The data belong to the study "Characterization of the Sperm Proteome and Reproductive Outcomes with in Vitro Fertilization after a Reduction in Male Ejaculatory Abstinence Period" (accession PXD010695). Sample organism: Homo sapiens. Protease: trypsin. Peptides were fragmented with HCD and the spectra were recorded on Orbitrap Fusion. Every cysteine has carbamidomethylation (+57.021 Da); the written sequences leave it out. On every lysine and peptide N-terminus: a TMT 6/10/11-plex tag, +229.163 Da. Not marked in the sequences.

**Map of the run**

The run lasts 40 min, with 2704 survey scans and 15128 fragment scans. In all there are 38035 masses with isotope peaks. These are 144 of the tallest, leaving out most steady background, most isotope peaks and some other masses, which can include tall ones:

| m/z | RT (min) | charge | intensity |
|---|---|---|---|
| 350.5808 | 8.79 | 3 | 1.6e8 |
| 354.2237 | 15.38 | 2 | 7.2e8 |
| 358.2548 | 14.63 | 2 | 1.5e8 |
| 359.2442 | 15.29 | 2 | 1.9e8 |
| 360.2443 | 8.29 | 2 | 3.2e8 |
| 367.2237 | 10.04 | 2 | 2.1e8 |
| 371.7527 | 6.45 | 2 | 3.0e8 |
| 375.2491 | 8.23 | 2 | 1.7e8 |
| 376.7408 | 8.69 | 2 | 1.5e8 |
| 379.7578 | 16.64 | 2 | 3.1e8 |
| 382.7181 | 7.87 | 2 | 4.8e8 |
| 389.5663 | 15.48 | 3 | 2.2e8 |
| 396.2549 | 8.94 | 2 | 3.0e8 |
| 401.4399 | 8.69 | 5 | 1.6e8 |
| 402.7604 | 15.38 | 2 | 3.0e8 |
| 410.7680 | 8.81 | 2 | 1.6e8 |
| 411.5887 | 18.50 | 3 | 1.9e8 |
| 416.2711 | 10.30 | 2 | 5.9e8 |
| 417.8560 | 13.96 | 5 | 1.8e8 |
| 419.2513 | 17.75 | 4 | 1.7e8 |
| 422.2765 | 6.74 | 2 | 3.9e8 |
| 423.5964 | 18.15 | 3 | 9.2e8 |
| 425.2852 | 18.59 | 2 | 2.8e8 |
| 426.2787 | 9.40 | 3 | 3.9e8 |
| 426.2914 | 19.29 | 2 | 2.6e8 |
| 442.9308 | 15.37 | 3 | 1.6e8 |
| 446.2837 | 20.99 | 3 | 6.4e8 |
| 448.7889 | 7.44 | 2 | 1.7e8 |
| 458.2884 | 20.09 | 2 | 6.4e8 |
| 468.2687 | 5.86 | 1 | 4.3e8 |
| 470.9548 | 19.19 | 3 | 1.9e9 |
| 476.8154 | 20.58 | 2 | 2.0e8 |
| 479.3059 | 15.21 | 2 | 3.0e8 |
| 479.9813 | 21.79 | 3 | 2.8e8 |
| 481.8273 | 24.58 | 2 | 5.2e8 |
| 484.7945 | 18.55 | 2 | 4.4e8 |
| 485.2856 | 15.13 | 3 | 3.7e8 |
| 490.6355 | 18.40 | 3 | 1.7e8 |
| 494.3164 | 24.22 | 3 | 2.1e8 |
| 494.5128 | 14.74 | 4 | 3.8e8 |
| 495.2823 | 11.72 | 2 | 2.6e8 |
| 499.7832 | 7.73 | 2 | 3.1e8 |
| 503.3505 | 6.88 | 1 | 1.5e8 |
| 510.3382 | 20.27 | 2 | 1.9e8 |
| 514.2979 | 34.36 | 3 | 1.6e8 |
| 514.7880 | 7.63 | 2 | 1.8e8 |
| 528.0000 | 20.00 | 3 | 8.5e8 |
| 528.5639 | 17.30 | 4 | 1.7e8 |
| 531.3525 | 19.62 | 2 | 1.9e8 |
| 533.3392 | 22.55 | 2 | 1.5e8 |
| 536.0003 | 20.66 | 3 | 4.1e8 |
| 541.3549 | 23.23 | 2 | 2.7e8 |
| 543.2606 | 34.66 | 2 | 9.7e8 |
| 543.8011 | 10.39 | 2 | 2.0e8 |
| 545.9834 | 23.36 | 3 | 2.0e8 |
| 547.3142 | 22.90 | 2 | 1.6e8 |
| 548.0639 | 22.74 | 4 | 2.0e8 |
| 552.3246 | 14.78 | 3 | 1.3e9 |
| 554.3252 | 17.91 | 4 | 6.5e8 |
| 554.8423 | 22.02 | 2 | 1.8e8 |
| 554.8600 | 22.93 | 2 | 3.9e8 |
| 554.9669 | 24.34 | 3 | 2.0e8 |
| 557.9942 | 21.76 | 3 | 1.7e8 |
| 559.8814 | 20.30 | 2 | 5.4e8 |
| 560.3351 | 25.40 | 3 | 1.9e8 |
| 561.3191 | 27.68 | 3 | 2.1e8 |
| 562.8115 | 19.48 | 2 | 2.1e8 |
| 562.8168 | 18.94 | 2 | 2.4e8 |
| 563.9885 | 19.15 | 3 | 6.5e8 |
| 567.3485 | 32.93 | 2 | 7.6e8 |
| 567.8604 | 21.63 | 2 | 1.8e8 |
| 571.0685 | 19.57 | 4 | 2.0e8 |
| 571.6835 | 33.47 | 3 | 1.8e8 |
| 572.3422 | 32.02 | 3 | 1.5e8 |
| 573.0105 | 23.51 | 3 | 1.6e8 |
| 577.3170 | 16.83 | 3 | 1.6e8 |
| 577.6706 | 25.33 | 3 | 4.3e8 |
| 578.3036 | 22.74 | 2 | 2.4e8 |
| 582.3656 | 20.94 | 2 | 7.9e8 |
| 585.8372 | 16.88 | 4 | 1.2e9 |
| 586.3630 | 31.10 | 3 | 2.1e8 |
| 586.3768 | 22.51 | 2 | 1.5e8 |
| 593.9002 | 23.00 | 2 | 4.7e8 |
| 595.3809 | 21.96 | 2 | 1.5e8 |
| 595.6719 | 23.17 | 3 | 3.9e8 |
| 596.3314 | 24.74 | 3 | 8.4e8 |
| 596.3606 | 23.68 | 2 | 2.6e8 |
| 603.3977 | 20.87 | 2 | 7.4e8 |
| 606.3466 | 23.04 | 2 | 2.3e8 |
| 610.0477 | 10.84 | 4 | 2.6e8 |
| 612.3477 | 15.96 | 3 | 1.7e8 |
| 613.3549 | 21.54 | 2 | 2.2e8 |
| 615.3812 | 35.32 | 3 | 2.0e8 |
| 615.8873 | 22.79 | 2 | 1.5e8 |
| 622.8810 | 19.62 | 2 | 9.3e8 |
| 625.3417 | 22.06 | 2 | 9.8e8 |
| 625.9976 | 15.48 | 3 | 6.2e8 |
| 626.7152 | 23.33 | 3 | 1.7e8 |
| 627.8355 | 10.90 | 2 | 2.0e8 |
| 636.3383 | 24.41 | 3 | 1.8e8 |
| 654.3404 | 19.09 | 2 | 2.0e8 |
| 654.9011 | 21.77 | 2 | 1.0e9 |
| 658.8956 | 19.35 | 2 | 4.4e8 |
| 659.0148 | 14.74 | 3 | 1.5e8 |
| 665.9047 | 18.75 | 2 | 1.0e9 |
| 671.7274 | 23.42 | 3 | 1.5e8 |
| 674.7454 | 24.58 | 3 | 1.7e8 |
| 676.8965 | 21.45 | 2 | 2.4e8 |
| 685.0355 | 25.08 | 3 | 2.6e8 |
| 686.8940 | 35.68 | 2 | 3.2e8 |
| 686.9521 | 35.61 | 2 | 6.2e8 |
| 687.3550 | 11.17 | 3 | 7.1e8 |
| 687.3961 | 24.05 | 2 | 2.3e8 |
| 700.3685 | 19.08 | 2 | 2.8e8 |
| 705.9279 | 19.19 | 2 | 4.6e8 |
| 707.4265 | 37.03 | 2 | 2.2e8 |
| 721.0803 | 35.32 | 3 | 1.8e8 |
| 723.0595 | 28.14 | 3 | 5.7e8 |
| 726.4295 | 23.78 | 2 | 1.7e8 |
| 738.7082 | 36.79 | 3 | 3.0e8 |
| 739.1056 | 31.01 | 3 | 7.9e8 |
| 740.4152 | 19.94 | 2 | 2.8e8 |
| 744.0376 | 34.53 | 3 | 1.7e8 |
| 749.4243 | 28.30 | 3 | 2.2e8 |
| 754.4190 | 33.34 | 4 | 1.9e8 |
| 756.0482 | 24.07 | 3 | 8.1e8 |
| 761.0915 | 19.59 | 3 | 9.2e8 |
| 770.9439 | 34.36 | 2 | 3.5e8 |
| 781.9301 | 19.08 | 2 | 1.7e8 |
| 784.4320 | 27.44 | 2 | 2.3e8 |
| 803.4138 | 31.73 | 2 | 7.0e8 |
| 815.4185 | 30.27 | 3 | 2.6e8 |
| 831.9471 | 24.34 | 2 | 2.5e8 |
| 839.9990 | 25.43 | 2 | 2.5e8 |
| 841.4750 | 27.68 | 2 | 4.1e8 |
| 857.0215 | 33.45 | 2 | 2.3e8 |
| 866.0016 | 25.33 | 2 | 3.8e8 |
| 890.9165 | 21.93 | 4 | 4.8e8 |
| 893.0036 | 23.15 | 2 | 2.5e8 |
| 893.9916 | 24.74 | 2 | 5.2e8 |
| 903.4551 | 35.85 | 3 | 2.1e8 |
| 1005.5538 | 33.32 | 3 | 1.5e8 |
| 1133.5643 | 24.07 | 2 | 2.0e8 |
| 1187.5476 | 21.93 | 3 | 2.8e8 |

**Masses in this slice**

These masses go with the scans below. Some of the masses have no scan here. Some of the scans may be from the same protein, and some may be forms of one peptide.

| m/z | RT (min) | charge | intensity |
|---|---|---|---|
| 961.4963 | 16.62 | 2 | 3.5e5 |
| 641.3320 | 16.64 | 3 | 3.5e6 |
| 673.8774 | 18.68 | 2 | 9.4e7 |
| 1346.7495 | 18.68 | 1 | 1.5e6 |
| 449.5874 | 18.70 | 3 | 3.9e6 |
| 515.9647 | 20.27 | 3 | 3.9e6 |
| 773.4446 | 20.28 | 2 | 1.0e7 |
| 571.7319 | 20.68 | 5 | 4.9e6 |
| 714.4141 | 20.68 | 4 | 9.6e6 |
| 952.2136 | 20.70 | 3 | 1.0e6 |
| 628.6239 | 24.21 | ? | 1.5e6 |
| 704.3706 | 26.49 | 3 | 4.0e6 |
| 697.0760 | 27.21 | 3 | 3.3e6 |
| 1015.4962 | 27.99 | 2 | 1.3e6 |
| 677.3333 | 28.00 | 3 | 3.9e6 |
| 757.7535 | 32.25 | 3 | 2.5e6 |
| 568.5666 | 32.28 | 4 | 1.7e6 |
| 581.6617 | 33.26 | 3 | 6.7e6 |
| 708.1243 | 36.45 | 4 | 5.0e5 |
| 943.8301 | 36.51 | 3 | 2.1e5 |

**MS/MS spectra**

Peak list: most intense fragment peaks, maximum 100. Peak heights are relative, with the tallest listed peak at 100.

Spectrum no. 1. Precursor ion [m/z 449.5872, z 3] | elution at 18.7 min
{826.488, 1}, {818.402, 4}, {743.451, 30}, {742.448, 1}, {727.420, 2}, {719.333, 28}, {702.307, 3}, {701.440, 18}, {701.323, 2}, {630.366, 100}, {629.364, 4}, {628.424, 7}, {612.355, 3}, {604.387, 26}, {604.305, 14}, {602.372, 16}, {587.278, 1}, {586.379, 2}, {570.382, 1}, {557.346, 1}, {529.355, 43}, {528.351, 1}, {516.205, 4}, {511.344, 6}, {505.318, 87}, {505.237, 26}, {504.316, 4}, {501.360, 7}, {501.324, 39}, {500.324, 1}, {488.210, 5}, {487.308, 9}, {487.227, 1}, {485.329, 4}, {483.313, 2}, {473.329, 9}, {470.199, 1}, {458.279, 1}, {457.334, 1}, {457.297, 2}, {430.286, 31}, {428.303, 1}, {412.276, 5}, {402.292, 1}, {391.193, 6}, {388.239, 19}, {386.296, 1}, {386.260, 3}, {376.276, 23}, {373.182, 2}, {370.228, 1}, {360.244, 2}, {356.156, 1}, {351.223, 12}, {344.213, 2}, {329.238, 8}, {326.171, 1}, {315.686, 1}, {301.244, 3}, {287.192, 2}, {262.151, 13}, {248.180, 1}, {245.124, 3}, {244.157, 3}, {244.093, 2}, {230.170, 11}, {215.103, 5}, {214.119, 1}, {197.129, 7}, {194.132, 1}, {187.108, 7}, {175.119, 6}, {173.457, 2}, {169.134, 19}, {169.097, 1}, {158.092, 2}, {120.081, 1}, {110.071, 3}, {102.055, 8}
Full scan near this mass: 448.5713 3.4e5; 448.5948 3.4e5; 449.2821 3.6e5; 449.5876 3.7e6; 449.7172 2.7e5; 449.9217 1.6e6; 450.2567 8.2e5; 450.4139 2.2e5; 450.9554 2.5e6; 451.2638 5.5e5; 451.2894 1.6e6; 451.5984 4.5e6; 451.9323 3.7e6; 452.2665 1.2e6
Candidate sequences:
1. VTVVDVNESR (almost certain)
Matched peaks: immonium E = 102.055 | y1-NH3 = 158.092 | y1 = 175.119 | tag ion = 230.170 | y2-NH3 = 245.124 | y2 = 262.151 | a1 = 301.244 | b1 = 329.238 | y3-H2O = 373.182 | y3 = 391.193 | a2 = 402.292 | b2-H2O = 412.276 | b2 = 430.286 | y4-H2O = 487.227 | y4-NH3 = 488.210 | a3 = 501.360 | y4 = 505.237 | b3-H2O = 511.344 | b3 = 529.355 | y5-NH3 = 587.278 | y5 = 604.305 | b4 = 628.424 | y6-H2O = 701.323 | y6-NH3 = 702.307 | y6 = 719.333 | b5 = 743.451 | y7 = 818.402

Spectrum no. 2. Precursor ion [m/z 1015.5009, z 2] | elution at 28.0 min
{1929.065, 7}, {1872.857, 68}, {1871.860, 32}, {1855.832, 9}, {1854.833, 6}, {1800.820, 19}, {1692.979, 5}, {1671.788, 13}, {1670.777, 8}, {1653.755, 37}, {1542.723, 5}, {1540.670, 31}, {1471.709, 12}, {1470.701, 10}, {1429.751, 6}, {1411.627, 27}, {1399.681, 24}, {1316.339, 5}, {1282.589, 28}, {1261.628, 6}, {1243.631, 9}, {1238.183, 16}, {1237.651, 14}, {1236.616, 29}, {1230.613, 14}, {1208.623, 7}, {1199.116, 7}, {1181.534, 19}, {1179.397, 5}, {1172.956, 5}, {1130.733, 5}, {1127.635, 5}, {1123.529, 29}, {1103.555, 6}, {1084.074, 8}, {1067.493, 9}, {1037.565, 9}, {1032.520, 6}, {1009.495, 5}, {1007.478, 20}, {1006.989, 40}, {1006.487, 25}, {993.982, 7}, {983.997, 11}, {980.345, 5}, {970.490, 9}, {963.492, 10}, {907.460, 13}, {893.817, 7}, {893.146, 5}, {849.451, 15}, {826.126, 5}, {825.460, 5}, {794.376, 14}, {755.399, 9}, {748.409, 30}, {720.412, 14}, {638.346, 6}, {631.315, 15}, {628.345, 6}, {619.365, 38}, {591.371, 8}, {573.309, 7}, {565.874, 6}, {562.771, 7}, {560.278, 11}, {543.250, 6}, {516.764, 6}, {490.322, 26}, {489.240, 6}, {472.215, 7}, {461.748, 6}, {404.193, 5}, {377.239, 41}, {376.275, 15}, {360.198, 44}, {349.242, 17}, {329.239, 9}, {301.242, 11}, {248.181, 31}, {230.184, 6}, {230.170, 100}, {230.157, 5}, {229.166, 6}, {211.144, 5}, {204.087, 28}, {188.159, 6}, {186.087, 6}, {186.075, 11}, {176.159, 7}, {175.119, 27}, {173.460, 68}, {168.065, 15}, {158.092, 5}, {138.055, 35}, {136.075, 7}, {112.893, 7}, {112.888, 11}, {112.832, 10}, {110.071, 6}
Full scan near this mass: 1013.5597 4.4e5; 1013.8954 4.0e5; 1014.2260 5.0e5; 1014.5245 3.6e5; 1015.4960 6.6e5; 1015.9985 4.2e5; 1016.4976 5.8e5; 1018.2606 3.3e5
Candidate sequences:
1. FLEETNCLYAAEGQR (almost certain)
Matched peaks: immonium Y = 136.075 | y1-NH3 = 158.092 | y1 = 175.119 | int. GQ = 186.087 | tag ion = 230.170 | a1 = 349.242 | y3 = 360.198 | b1 = 377.239 | y4-NH3 = 472.215 | y4 = 489.240 | b2 = 490.322 | y5-NH3 = 543.250 | y5 = 560.278 | a3 = 591.371 | b3 = 619.365 | y6 = 631.315 | a4 = 720.412 | b4 = 748.409 | y7 = 794.376 | b5 = 849.451 | y8 = 907.460 | b6 = 963.492 | precursor-H2O^2+ = 1006.487 | precursor-NH3^2+ = 1006.989 | y9 = 1067.493 | b7 = 1123.529 | y10 = 1181.534 | a8 = 1208.623 | b8 = 1236.616 | y11 = 1282.589 | b9 = 1399.681 | y12 = 1411.627 | b10 = 1470.701 | b10 iso1 = 1471.709 | y13 = 1540.670 | y14 = 1653.755

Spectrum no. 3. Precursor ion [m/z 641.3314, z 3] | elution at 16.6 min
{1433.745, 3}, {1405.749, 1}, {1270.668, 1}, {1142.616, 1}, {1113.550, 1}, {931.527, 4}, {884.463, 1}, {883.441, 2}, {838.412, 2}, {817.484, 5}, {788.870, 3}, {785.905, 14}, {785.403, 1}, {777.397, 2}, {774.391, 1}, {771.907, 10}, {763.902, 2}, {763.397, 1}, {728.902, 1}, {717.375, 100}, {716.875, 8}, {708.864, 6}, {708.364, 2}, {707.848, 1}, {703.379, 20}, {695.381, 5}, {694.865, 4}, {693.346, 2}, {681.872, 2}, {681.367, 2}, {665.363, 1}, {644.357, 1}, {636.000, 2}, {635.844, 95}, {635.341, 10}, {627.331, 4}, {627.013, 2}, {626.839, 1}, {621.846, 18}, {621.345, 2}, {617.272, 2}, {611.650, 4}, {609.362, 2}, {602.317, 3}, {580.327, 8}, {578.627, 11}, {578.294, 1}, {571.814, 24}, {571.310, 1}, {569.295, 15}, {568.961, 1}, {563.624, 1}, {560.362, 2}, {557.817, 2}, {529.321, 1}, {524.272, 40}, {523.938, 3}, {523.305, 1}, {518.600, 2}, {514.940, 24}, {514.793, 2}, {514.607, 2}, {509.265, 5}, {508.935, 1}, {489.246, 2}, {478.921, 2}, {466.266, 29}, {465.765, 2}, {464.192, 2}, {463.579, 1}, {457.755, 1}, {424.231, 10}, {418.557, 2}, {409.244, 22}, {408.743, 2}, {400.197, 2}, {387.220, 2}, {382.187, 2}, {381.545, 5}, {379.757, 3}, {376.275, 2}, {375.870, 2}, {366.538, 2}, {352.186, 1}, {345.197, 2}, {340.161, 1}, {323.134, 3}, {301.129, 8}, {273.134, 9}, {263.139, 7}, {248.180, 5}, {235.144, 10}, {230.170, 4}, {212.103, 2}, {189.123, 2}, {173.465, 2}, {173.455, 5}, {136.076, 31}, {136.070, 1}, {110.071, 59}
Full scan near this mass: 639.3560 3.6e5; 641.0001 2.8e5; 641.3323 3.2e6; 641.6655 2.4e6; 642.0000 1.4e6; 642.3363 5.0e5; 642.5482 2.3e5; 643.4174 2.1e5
Candidate sequences:
1. DKDNPNQYHYVA (almost certain)
Matched peaks: immonium H = 110.071 | immonium Y = 136.076 | y2 = 189.123 | int. NP = 212.103 | tag ion = 230.170 | int. YV-CO = 235.144 | int. YV = 263.139 | int. YH-CO = 273.134 | int. YH = 301.129 | int. PNQ = 340.161 | b1 = 345.197 | y3 = 352.186 | int. HYV = 400.197 | b3^2+ = 409.244 | b4-NH3^2+ = 457.755 | int. YHY = 464.192 | b4^2+ = 466.266 | y4 = 489.246 | b5^2+ = 514.793 | b6^2+ = 571.814 | b7-H2O^2+ = 626.839 | b7-NH3^2+ = 627.331 | b7^2+ = 635.844 | b8-H2O^2+ = 708.364 | b8-NH3^2+ = 708.864 | b8^2+ = 717.375 | b9-NH3^2+ = 777.397 | b9^2+ = 785.905 | b3 = 817.484 | b4 = 931.527 | b6 = 1142.616 | b7 = 1270.668 | a8 = 1405.749 | b8 = 1433.745

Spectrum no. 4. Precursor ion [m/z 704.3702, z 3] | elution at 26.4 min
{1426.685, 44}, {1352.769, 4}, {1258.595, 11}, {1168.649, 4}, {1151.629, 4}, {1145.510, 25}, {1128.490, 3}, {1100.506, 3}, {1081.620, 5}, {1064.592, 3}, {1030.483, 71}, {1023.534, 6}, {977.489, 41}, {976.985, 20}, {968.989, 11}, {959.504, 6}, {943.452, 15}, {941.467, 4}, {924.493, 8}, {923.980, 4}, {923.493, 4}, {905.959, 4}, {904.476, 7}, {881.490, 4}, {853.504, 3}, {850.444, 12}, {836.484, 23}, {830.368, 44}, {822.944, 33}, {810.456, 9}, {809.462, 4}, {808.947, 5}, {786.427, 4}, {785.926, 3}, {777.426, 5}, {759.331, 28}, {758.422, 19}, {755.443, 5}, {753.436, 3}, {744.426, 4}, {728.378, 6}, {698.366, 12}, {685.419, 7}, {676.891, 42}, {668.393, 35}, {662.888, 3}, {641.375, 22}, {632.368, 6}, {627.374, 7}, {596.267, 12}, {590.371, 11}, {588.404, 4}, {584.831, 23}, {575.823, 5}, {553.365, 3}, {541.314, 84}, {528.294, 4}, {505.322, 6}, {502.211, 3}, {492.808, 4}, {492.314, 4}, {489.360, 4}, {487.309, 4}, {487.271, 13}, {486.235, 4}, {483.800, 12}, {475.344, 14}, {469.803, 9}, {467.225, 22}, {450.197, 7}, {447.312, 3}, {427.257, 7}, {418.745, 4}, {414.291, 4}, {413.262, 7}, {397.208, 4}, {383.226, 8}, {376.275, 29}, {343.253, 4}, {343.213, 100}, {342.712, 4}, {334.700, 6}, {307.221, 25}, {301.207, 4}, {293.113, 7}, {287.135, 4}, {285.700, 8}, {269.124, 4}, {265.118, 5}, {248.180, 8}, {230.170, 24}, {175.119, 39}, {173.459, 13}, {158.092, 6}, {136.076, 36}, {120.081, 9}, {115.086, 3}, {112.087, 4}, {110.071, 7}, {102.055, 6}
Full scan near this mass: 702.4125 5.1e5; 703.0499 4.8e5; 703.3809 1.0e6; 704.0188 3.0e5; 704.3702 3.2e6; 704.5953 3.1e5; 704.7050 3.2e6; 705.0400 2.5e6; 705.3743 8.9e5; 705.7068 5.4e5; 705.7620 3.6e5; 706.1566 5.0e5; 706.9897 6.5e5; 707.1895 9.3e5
Candidate sequences:
1. ALRDPALDSLAYEYER (almost certain)
Matched peaks: immonium E = 102.055 | immonium R-NH3 = 112.087 | immonium Y = 136.076 | y1-NH3 = 158.092 | y1 = 175.119 | tag ion = 230.170 | int. YE-CO = 265.118 | b3^2+ = 285.700 | y2-NH3 = 287.135 | int. YE = 293.113 | b1 = 301.207 | b4-NH3^2+ = 334.700 | b4^2+ = 343.213 | b5-NH3^2+ = 383.226 | int. DPAL = 397.208 | b2 = 414.291 | b6-NH3^2+ = 418.745 | b6^2+ = 427.257 | y3-NH3 = 450.197 | y3 = 467.225 | b7^2+ = 483.800 | b8^2+ = 541.314 | b3-NH3 = 553.365 | b9-H2O^2+ = 575.823 | b9^2+ = 584.831 | y4 = 596.267 | b10-H2O^2+ = 632.368 | b10^2+ = 641.375 | b4-NH3 = 668.393 | b11^2+ = 676.891 | b4 = 685.419 | precursor-H2O^3+ = 698.366 | b12^2+ = 758.422 | y5 = 759.331 | b13^2+ = 822.944 | y6 = 830.368 | b6-NH3 = 836.484 | b6 = 853.504 | b14^2+ = 904.476 | y15^2+ = 905.959 | y7 = 943.452 | b15^2+ = 968.989 | y8 = 1030.483 | b8-NH3 = 1064.592 | b8 = 1081.620 | y9-NH3 = 1128.490 | y9 = 1145.510 | b9-NH3 = 1151.629 | b9 = 1168.649 | y10 = 1258.595 | b11 = 1352.769 | y12 = 1426.685

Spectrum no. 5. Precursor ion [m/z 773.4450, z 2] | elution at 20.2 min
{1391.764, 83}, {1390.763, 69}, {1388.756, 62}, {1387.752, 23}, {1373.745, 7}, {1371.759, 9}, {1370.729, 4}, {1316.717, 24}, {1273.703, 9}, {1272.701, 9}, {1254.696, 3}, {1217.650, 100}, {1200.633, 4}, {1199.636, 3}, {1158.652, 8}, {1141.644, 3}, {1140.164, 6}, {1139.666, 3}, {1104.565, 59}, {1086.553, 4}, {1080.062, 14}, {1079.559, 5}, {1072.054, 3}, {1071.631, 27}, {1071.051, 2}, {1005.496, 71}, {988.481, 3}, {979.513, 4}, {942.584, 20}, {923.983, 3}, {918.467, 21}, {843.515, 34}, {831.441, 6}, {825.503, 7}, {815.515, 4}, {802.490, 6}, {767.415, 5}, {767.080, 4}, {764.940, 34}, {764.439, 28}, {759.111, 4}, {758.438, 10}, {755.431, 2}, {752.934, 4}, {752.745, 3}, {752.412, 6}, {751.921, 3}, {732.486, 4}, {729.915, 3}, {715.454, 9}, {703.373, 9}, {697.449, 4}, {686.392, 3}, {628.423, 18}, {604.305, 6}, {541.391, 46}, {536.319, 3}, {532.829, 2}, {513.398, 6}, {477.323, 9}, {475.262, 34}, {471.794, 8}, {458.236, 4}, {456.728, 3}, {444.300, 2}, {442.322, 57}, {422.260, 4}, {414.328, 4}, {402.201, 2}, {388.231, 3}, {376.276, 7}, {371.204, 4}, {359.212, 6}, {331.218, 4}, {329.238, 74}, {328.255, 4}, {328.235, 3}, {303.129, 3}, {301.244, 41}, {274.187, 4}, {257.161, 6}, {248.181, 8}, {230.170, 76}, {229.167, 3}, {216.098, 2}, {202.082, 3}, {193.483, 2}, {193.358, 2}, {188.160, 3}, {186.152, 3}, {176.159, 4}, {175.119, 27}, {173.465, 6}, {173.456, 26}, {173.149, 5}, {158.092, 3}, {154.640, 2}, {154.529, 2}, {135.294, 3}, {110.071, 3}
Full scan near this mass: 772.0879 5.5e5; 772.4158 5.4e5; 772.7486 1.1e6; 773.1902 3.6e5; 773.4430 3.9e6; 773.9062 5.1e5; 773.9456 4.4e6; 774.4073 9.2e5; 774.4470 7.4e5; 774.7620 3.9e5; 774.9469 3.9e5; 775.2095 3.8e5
Candidate sequences:
1. VLVSSQVESNVR (almost certain)
Matched peaks: y1-NH3 = 158.092 | y1 = 175.119 | int. SN = 202.082 | int. SQ = 216.098 | tag ion = 230.170 | y2-NH3 = 257.161 | y2 = 274.187 | a1 = 301.244 | int. SSQ = 303.129 | b1 = 329.238 | y3-NH3 = 371.204 | y3 = 388.231 | int. VSSQ = 402.201 | a2 = 414.328 | b2 = 442.322 | y4-NH3 = 458.236 | y4 = 475.262 | a3 = 513.398 | b3 = 541.391 | y5 = 604.305 | b4 = 628.423 | b5-H2O = 697.449 | y6 = 703.373 | b5 = 715.454 | precursor-H2O^2+ = 764.439 | precursor-H2O^2+ iso1 = 764.940 | a6 = 815.515 | b6-H2O = 825.503 | b6 = 843.515 | y8 = 918.467 | b7 = 942.584 | y9 = 1005.496 | b8 = 1071.631 | y10-H2O = 1086.553 | y10 = 1104.565 | b9 = 1158.652 | y11-H2O = 1199.636 | y11-NH3 = 1200.633 | y11 = 1217.650 | b10-H2O = 1254.696 | b10 = 1272.701 | b10 iso1 = 1273.703 | b11 = 1371.759

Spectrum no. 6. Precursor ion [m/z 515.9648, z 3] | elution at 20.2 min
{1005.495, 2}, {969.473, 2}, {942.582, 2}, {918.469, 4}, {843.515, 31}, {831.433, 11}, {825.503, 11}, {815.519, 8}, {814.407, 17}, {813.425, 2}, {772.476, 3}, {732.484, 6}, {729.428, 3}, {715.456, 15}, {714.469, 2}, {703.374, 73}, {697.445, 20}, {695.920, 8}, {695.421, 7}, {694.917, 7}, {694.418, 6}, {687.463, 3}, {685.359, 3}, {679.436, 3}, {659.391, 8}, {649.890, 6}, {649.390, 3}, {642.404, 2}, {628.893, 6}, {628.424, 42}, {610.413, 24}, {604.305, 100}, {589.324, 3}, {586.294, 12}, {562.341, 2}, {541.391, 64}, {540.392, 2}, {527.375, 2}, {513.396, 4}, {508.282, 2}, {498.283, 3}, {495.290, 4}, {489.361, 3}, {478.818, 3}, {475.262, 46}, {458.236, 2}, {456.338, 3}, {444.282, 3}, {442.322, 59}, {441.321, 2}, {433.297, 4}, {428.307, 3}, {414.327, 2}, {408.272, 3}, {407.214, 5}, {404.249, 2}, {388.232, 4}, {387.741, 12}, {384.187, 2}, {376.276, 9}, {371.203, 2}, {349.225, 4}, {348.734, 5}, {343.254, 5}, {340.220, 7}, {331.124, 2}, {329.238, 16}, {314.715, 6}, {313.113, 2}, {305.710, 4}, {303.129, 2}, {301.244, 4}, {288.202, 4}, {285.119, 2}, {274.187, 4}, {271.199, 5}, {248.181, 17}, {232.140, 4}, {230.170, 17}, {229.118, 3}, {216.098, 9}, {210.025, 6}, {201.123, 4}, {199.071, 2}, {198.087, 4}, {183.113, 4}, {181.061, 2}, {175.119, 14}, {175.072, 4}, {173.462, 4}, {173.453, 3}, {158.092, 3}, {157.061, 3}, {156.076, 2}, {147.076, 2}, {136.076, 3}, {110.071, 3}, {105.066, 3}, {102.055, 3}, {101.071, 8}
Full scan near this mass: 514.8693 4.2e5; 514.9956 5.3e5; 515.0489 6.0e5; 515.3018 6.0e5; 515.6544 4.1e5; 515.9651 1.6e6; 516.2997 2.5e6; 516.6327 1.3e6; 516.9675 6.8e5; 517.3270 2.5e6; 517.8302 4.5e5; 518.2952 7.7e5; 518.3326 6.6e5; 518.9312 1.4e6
Same neutral mass as scan 5, at another charge and at about the same time. Recurring here: that scan's y1, y2, y3, y4, y5, y6, y8 and y9.
Candidate sequences:
1. VLVSSQVESNVR (almost certain)
Matched peaks: immonium Q = 101.071 | immonium E = 102.055 | int. SS-CO = 147.076 | int. SS-H2O = 157.061 | y1-NH3 = 158.092 | int. SS = 175.072 | y1 = 175.119 | int. SQ-H2O = 198.087 | int. VE-CO = 201.123 | int. SQ = 216.098 | int. VE = 229.118 | tag ion = 230.170 | y2 = 274.187 | int. SSQ-H2O = 285.119 | a1 = 301.244 | int. SSQ = 303.129 | int. ESN-H2O = 313.113 | b1 = 329.238 | int. ESN = 331.124 | y3-NH3 = 371.203 | y3 = 388.232 | y7-H2O^2+ = 407.214 | a2 = 414.327 | b2 = 442.322 | y4-NH3 = 458.236 | y4 = 475.262 | a3 = 513.396 | b3 = 541.391 | y5-H2O = 586.294 | y5 = 604.305 | b4-H2O = 610.413 | b4 = 628.424 | y6-H2O = 685.359 | a5 = 687.463 | b5-H2O = 697.445 | y6 = 703.374 | b5 = 715.456 | y7-H2O = 813.425 | y7-NH3 = 814.407 | a6 = 815.519 | b6-H2O = 825.503 | y7 = 831.433 | b6 = 843.515 | y8 = 918.469 | b7 = 942.582 | y9 = 1005.495

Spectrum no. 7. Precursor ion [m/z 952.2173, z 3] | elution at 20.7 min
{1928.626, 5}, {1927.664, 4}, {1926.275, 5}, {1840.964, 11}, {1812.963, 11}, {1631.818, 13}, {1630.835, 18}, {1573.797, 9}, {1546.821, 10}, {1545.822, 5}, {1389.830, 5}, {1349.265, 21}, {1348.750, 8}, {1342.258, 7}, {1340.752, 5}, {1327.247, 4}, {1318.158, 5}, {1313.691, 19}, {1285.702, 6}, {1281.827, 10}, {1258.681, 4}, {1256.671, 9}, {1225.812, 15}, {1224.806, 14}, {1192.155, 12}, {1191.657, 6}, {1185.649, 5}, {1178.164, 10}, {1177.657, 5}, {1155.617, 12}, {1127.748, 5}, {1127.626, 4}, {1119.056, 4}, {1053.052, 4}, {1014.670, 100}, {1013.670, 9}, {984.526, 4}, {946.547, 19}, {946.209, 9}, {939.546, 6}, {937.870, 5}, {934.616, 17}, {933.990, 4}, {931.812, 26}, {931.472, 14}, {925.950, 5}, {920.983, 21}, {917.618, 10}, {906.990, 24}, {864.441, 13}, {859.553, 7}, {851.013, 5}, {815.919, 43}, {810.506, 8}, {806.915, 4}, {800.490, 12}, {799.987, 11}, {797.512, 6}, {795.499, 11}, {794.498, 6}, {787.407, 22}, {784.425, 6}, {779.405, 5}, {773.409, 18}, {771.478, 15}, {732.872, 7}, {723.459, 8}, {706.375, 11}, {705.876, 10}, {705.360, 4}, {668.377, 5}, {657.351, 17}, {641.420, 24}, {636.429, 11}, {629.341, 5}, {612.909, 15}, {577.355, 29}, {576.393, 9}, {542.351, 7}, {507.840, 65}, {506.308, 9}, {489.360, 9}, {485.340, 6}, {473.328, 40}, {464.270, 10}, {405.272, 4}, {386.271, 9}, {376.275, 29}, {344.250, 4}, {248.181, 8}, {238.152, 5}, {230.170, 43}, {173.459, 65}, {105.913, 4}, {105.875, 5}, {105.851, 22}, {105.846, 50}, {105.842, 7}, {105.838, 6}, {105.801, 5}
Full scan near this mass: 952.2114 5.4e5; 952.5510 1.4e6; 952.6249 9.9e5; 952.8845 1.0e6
Candidate sequences:
1. RVPVEESETGPYGPIPSKPK (almost certain)
Matched peaks: tag ion = 230.170 | y1 = 376.275 | b1 = 386.271 | y2 = 473.328 | b2 = 485.340 | y5^2+ = 507.840 | int. PSK = 542.351 | y7^2+ = 612.909 | y8^2+ = 641.420 | b10^2+ = 657.351 | b11^2+ = 705.876 | b11^2+ iso1 = 706.375 | y10^2+ = 771.478 | b12^2+ = 787.407 | y11^2+ = 799.987 | y11^2+ iso1 = 800.490 | b13-H2O^2+ = 806.915 | b5 = 810.506 | b13^2+ = 815.919 | b14^2+ = 864.441 | y4 = 917.618 | b15^2+ = 920.983 | b6 = 939.546 | precursor-H2O^3+ = 946.209 | precursor-NH3^3+ = 946.547 | y5 = 1014.670 | a8 = 1127.626 | y6 = 1127.748 | b8 = 1155.617 | y18^2+ = 1185.649 | b18^2+ = 1191.657 | b18^2+ iso1 = 1192.155 | y7 = 1224.806 | y7 iso1 = 1225.812 | b9 = 1256.671 | y8 = 1281.827 | a10 = 1285.702 | b10 = 1313.691 | b12 = 1573.797 | b13 = 1630.835 | a15 = 1812.963 | b15 = 1840.964

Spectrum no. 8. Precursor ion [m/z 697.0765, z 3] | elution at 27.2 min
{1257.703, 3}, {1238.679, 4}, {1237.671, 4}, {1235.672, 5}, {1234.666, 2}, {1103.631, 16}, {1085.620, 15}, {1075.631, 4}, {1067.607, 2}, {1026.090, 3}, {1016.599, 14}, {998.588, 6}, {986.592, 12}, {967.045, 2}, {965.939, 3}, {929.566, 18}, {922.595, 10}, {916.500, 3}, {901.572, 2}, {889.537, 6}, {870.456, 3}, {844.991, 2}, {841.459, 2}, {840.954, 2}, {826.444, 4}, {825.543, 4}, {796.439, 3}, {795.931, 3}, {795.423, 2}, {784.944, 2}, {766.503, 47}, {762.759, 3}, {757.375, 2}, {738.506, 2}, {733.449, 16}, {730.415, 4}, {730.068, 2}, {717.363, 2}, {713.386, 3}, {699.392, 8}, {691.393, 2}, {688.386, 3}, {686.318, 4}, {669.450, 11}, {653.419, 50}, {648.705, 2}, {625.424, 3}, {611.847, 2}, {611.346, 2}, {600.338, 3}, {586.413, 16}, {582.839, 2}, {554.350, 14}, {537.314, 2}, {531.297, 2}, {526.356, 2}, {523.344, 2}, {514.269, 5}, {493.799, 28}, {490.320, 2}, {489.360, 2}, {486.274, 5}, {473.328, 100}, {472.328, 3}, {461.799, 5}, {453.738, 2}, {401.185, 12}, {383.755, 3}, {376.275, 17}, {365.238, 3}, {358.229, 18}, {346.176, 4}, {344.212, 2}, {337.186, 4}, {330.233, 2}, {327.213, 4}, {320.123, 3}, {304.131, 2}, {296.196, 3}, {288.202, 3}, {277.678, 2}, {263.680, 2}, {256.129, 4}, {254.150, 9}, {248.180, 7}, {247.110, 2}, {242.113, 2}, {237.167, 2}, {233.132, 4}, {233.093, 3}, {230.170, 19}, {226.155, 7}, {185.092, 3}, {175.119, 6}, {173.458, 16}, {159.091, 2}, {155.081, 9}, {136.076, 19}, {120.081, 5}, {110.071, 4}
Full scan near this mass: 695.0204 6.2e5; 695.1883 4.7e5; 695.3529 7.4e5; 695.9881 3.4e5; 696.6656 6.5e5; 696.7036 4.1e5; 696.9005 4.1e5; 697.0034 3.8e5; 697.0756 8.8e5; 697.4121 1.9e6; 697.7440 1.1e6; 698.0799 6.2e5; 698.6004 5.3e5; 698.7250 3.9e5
Candidate sequences:
1. QPVVIYSSPGVM(+15.99)LPK (almost certain)
Matched peaks: immonium Y = 136.076 | int. PG = 155.081 | int. SP = 185.092 | tag ion = 230.170 | y2^2+ = 237.167 | int. SPG = 242.113 | int. VM(+15.99) = 247.110 | int. PGV = 254.150 | int. PVV = 296.196 | int. GVM(+15.99) = 304.131 | a1 = 330.233 | b1 = 358.229 | y1 = 376.275 | int. PGVM(+15.99) = 401.185 | y7-CH4SO^2+ = 461.799 | y2 = 473.328 | y7^2+ = 493.799 | int. PGVM(+15.99)L = 514.269 | a3 = 526.356 | y8^2+ = 537.314 | b3 = 554.350 | y3 = 586.413 | a4 = 625.424 | b4 = 653.419 | y4-CH4SO = 669.450 | y4 = 733.449 | a5 = 738.506 | b5 = 766.503 | y6-CH4SO = 825.543 | y6 = 889.537 | a6 = 901.572 | y7-CH4SO = 922.595 | b6 = 929.566 | y7 = 986.592 | b7-H2O = 998.588 | b7 = 1016.599 | a8 = 1075.631 | b8-H2O = 1085.620 | b8 = 1103.631 | b10 = 1257.703

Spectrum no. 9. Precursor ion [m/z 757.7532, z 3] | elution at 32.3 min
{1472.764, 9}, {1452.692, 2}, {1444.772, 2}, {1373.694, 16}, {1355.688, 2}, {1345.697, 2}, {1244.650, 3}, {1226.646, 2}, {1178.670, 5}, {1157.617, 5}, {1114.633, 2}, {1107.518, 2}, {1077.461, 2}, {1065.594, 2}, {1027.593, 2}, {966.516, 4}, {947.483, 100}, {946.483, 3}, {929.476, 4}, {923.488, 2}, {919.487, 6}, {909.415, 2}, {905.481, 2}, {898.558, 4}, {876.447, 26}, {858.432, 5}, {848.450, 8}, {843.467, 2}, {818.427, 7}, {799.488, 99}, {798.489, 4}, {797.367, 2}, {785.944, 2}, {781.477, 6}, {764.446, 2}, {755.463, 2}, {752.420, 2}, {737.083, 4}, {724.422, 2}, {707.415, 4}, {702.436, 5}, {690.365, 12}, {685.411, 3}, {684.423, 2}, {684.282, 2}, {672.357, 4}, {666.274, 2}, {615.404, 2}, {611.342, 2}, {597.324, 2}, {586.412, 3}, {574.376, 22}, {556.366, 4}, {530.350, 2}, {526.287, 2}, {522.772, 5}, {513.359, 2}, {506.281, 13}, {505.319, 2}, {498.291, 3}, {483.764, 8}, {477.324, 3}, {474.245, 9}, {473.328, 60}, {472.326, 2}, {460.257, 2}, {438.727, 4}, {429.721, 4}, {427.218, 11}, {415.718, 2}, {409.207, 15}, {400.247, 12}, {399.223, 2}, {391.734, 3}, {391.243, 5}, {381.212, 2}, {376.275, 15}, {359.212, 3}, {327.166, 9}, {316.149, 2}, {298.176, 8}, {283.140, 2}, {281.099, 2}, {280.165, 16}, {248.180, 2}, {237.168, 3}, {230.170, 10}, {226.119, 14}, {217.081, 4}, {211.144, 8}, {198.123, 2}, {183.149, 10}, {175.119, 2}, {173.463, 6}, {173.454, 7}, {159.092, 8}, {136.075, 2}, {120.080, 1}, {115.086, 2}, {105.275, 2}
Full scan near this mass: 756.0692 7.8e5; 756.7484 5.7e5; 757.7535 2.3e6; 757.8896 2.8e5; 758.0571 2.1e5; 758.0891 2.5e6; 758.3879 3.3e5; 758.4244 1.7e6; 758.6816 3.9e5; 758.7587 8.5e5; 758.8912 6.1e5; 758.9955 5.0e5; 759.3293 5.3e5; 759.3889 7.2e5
Candidate sequences:
1. EFPSWAPLSEVPQTPK (almost certain)
Matched peaks: immonium F = 120.080 | immonium W = 159.092 | int. PL-CO = 183.149 | int. PQ-CO = 198.123 | int. PL = 211.144 | int. SE = 217.081 | int. PQ = 226.119 | tag ion = 230.170 | y2^2+ = 237.168 | int. PLS-H2O = 280.165 | int. PLS = 298.176 | int. SEV = 316.149 | int. PQT = 327.166 | b1 = 359.212 | y1 = 376.275 | y5-H2O^2+ = 391.243 | y5-NH3^2+ = 391.734 | y5^2+ = 400.247 | int. PLSE = 427.218 | y2 = 473.328 | b2 = 506.281 | int. PLSEV = 526.287 | y3-H2O = 556.366 | y3 = 574.376 | b4-H2O = 672.357 | y4-H2O = 684.423 | y4-NH3 = 685.411 | b4 = 690.365 | y4 = 702.436 | y5-H2O = 781.477 | y5 = 799.488 | a5 = 848.450 | b5-H2O = 858.432 | b5 = 876.447 | y6 = 898.558 | a6 = 919.487 | b6-H2O = 929.476 | b6 = 947.483 | y7 = 1027.593 | y8 = 1114.633 | b8 = 1157.617 | b9-H2O = 1226.646 | b9 = 1244.650 | a10 = 1345.697 | b10-H2O = 1355.688 | b10 = 1373.694 | a11 = 1444.772 | b11 = 1472.764

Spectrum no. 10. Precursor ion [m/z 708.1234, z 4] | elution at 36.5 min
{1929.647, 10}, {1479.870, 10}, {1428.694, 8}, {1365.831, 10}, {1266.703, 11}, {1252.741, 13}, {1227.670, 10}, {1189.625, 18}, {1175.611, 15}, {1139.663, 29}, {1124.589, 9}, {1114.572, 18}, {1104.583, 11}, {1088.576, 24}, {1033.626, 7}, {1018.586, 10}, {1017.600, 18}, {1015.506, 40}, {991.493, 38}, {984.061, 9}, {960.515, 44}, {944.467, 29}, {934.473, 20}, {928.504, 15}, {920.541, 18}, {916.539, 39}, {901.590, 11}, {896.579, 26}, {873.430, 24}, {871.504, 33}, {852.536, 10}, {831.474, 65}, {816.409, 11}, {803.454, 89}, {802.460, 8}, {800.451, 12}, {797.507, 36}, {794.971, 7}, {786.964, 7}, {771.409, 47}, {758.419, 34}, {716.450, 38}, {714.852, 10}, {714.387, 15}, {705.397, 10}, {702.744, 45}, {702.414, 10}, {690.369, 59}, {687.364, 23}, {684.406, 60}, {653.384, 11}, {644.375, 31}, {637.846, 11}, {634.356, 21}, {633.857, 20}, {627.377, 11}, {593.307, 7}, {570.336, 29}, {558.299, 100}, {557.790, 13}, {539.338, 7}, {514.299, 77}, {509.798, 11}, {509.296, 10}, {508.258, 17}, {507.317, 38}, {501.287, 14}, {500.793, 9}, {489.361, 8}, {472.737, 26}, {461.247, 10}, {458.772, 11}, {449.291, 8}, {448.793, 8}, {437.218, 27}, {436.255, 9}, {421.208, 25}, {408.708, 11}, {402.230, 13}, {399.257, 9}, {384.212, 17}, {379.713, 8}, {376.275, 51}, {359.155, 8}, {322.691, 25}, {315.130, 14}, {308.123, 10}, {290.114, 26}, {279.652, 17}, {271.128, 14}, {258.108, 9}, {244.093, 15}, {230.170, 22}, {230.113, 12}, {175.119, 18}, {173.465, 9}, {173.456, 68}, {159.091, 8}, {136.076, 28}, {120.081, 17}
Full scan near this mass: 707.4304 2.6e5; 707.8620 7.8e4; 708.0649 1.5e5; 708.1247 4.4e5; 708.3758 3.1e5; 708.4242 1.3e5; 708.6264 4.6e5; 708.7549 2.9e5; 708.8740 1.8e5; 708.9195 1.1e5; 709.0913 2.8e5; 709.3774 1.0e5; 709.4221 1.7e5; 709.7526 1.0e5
Candidate sequences:
1. AEAWEGAAVAQDLLALGYGGVPGAASR (almost certain)
Matched peaks: immonium Y = 136.076 | immonium W = 159.091 | y1 = 175.119 | int. AAS = 230.113 | tag ion = 230.170 | int. EGA = 258.108 | y6^2+ = 279.652 | int. AQD = 315.130 | y5 = 461.247 | b3 = 501.287 | y6 = 558.299 | b4 = 687.364 | y8 = 714.387 | y9 = 771.409 | b5 = 816.409 | b6 = 873.430 | y10 = 934.473 | b7 = 944.467 | y11 = 991.493 | b8 = 1015.506 | y12 = 1104.583 | b9 = 1114.572 | y13 = 1175.611 | b12 = 1428.694

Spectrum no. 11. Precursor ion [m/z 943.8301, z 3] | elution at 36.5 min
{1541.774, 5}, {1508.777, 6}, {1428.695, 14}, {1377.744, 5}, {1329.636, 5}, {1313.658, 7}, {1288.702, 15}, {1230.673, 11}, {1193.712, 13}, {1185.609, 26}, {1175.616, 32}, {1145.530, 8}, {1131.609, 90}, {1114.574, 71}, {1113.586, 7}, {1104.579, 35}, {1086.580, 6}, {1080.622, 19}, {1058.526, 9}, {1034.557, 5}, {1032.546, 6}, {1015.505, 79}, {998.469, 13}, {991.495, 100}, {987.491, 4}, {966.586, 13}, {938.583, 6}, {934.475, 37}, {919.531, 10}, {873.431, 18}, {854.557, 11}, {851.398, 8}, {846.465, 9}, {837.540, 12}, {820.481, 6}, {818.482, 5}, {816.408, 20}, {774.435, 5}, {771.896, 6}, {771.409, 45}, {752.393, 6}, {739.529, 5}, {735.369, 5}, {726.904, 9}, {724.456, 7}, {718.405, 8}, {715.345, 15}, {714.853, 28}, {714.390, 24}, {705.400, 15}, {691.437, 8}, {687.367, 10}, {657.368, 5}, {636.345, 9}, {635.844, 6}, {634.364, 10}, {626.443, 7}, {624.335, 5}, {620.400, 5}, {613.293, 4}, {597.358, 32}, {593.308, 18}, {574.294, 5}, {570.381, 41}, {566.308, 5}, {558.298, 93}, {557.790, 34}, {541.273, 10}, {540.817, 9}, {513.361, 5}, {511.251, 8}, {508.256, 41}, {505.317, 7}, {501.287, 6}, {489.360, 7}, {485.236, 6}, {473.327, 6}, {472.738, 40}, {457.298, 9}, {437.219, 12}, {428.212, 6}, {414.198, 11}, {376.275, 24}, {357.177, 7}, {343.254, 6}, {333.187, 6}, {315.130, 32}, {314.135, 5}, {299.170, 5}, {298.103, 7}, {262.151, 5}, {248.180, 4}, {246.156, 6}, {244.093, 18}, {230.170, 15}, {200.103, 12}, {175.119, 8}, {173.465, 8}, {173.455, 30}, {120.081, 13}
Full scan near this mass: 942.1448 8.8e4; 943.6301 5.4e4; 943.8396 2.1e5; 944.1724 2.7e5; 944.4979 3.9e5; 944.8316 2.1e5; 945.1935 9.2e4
Same neutral mass as scan 10, in a different charge state and at about the same time. Shared peaks include scan 10's y1, y6, y8, y9, y10, y11, y12 and y13.
Candidate sequences:
1. AEAWEGAAVAQDLLALGYGGVPGAASR (almost certain)
Matched peaks: y1 = 175.119 | int. AQ = 200.103 | tag ion = 230.170 | int. QD = 244.093 | y2 = 262.151 | int. VAQ = 299.170 | int. AQD = 315.130 | y3 = 333.187 | int. QDL = 357.177 | int. VAQD = 414.198 | int. AQDL = 428.212 | b3 = 501.287 | y6-NH3 = 541.273 | y6 = 558.298 | y14-H2O^2+ = 635.844 | y14-NH3^2+ = 636.345 | y7 = 657.368 | b4 = 687.367 | y8 = 714.390 | y9 = 771.409 | b5 = 816.408 | b6 = 873.431 | y10 = 934.475 | y11 = 991.495 | b8 = 1015.505 | a9 = 1086.580 | y12 = 1104.579 | b9 = 1114.574 | y13 = 1175.616 | b10 = 1185.609 | y14 = 1288.702 | b11 = 1313.658 | b12 = 1428.695 | b13 = 1541.774

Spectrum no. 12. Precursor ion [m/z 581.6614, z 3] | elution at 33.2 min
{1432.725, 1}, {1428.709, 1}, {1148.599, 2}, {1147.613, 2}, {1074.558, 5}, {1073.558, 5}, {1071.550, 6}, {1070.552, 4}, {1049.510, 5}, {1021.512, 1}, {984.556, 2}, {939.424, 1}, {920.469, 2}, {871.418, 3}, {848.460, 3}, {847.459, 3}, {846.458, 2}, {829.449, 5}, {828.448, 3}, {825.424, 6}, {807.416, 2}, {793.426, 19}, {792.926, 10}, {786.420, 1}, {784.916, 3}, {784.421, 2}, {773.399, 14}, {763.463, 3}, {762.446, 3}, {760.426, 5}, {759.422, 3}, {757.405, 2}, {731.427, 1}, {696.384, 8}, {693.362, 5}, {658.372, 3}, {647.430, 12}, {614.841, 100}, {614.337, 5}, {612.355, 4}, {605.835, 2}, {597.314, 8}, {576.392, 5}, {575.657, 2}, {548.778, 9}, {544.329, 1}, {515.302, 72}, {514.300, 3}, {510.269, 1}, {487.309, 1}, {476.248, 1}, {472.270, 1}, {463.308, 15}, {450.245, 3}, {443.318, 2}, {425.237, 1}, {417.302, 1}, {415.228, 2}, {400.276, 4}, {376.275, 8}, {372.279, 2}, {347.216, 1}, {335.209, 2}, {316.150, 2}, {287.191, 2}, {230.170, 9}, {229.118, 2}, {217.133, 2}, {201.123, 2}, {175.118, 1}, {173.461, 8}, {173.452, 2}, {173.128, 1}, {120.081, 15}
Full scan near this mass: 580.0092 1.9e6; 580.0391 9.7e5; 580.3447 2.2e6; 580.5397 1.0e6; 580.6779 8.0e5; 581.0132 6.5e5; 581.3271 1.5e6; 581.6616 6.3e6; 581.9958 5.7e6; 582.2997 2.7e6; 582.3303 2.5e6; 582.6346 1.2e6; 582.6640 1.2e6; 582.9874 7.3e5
Candidate sequences:
1. GVEPPAEEELSK (more likely than not)
Matched peaks: int. LS-CO = 173.128 | int. LS = 201.123 | int. VE = 229.118 | tag ion = 230.170 | b1 = 287.191 | y1 = 376.275 | y2 = 463.308 | a3 = 487.309 | b3 = 515.302 | precursor-H2O^3+ = 575.657 | y3 = 576.392 | y9-H2O^2+ = 605.835 | b4 = 612.355 | y9^2+ = 614.841
Further peaks fit a co-eluting peptide: LGSGNDFEVFFQR/3 at m/z 582.30, with y1 = 175.118 | b2 = 400.276 | y3 = 450.245 | b4 = 544.329 | y4 = 597.314 | b5 = 658.372 | y5 = 696.384 | b6 = 773.399 | y6 = 825.424 | b7 = 920.469 | b8 = 1049.510

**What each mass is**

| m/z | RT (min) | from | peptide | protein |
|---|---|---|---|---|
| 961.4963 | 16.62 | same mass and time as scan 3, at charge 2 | DKDNPNQYHYVA | CUL4A |
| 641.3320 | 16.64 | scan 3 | DKDNPNQYHYVA | CUL4A |
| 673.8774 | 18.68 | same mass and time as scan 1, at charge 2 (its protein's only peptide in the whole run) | VTVVDVNESR | UGDH (rests on one peptide) |
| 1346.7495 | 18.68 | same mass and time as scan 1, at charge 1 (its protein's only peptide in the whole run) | VTVVDVNESR | UGDH (rests on one peptide) |
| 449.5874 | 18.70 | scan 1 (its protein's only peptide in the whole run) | VTVVDVNESR | UGDH (rests on one peptide) |
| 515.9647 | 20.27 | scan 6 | VLVSSQVESNVR | SEPTIN4 (or a close relative) |
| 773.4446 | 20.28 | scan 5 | VLVSSQVESNVR | SEPTIN4 (or a close relative) |
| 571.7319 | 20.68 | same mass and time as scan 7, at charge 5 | RVPVEESETGPYGPIPSKPK | SEPTIN4 (or a close relative) |
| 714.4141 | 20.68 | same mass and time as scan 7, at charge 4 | RVPVEESETGPYGPIPSKPK | SEPTIN4 (or a close relative) |
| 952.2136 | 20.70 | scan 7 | RVPVEESETGPYGPIPSKPK | SEPTIN4 (or a close relative) |
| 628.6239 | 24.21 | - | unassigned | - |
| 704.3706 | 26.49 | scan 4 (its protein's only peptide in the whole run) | ALRDPALDSLAYEYER | TRADD (rests on one peptide) |
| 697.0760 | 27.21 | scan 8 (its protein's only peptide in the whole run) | QPVVIYSSPGVM(+15.99)LPK | CRAT (rests on one peptide) |
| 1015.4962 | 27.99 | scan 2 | FLEETNCLYAAEGQR | CUL4A |
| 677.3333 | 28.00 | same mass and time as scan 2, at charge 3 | FLEETNCLYAAEGQR | CUL4A |
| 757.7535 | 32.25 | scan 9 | EFPSWAPLSEVPQTPK | SEPTIN4 (or a close relative) |
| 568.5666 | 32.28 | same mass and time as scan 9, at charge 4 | EFPSWAPLSEVPQTPK | SEPTIN4 (or a close relative) |
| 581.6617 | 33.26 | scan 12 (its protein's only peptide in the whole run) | GVEPPAEEELSK (uncertain) | PARVG, if the peptide is right (rests on one peptide) |
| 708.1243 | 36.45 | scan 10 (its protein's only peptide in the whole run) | AEAWEGAAVAQDLLALGYGGVPGAASR | FAM98C (rests on one peptide) |
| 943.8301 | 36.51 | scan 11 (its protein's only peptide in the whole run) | AEAWEGAAVAQDLLALGYGGVPGAASR | FAM98C (rests on one peptide) |

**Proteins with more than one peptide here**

- Scans 2 and 3: 2 peptides of Cullin-4A (CUL4A, Q13619). These scans cover residues 235-249 and 748-759 of its 759 residues.
- Scans 5, 6, 7 and 9: 3 peptides of Isoform 7 of Septin-4 (SEPTIN4, O43236-7). These scans cover residues 242-261, 311-322 and 490-505 of its 996 residues. Each could also come from a close relative.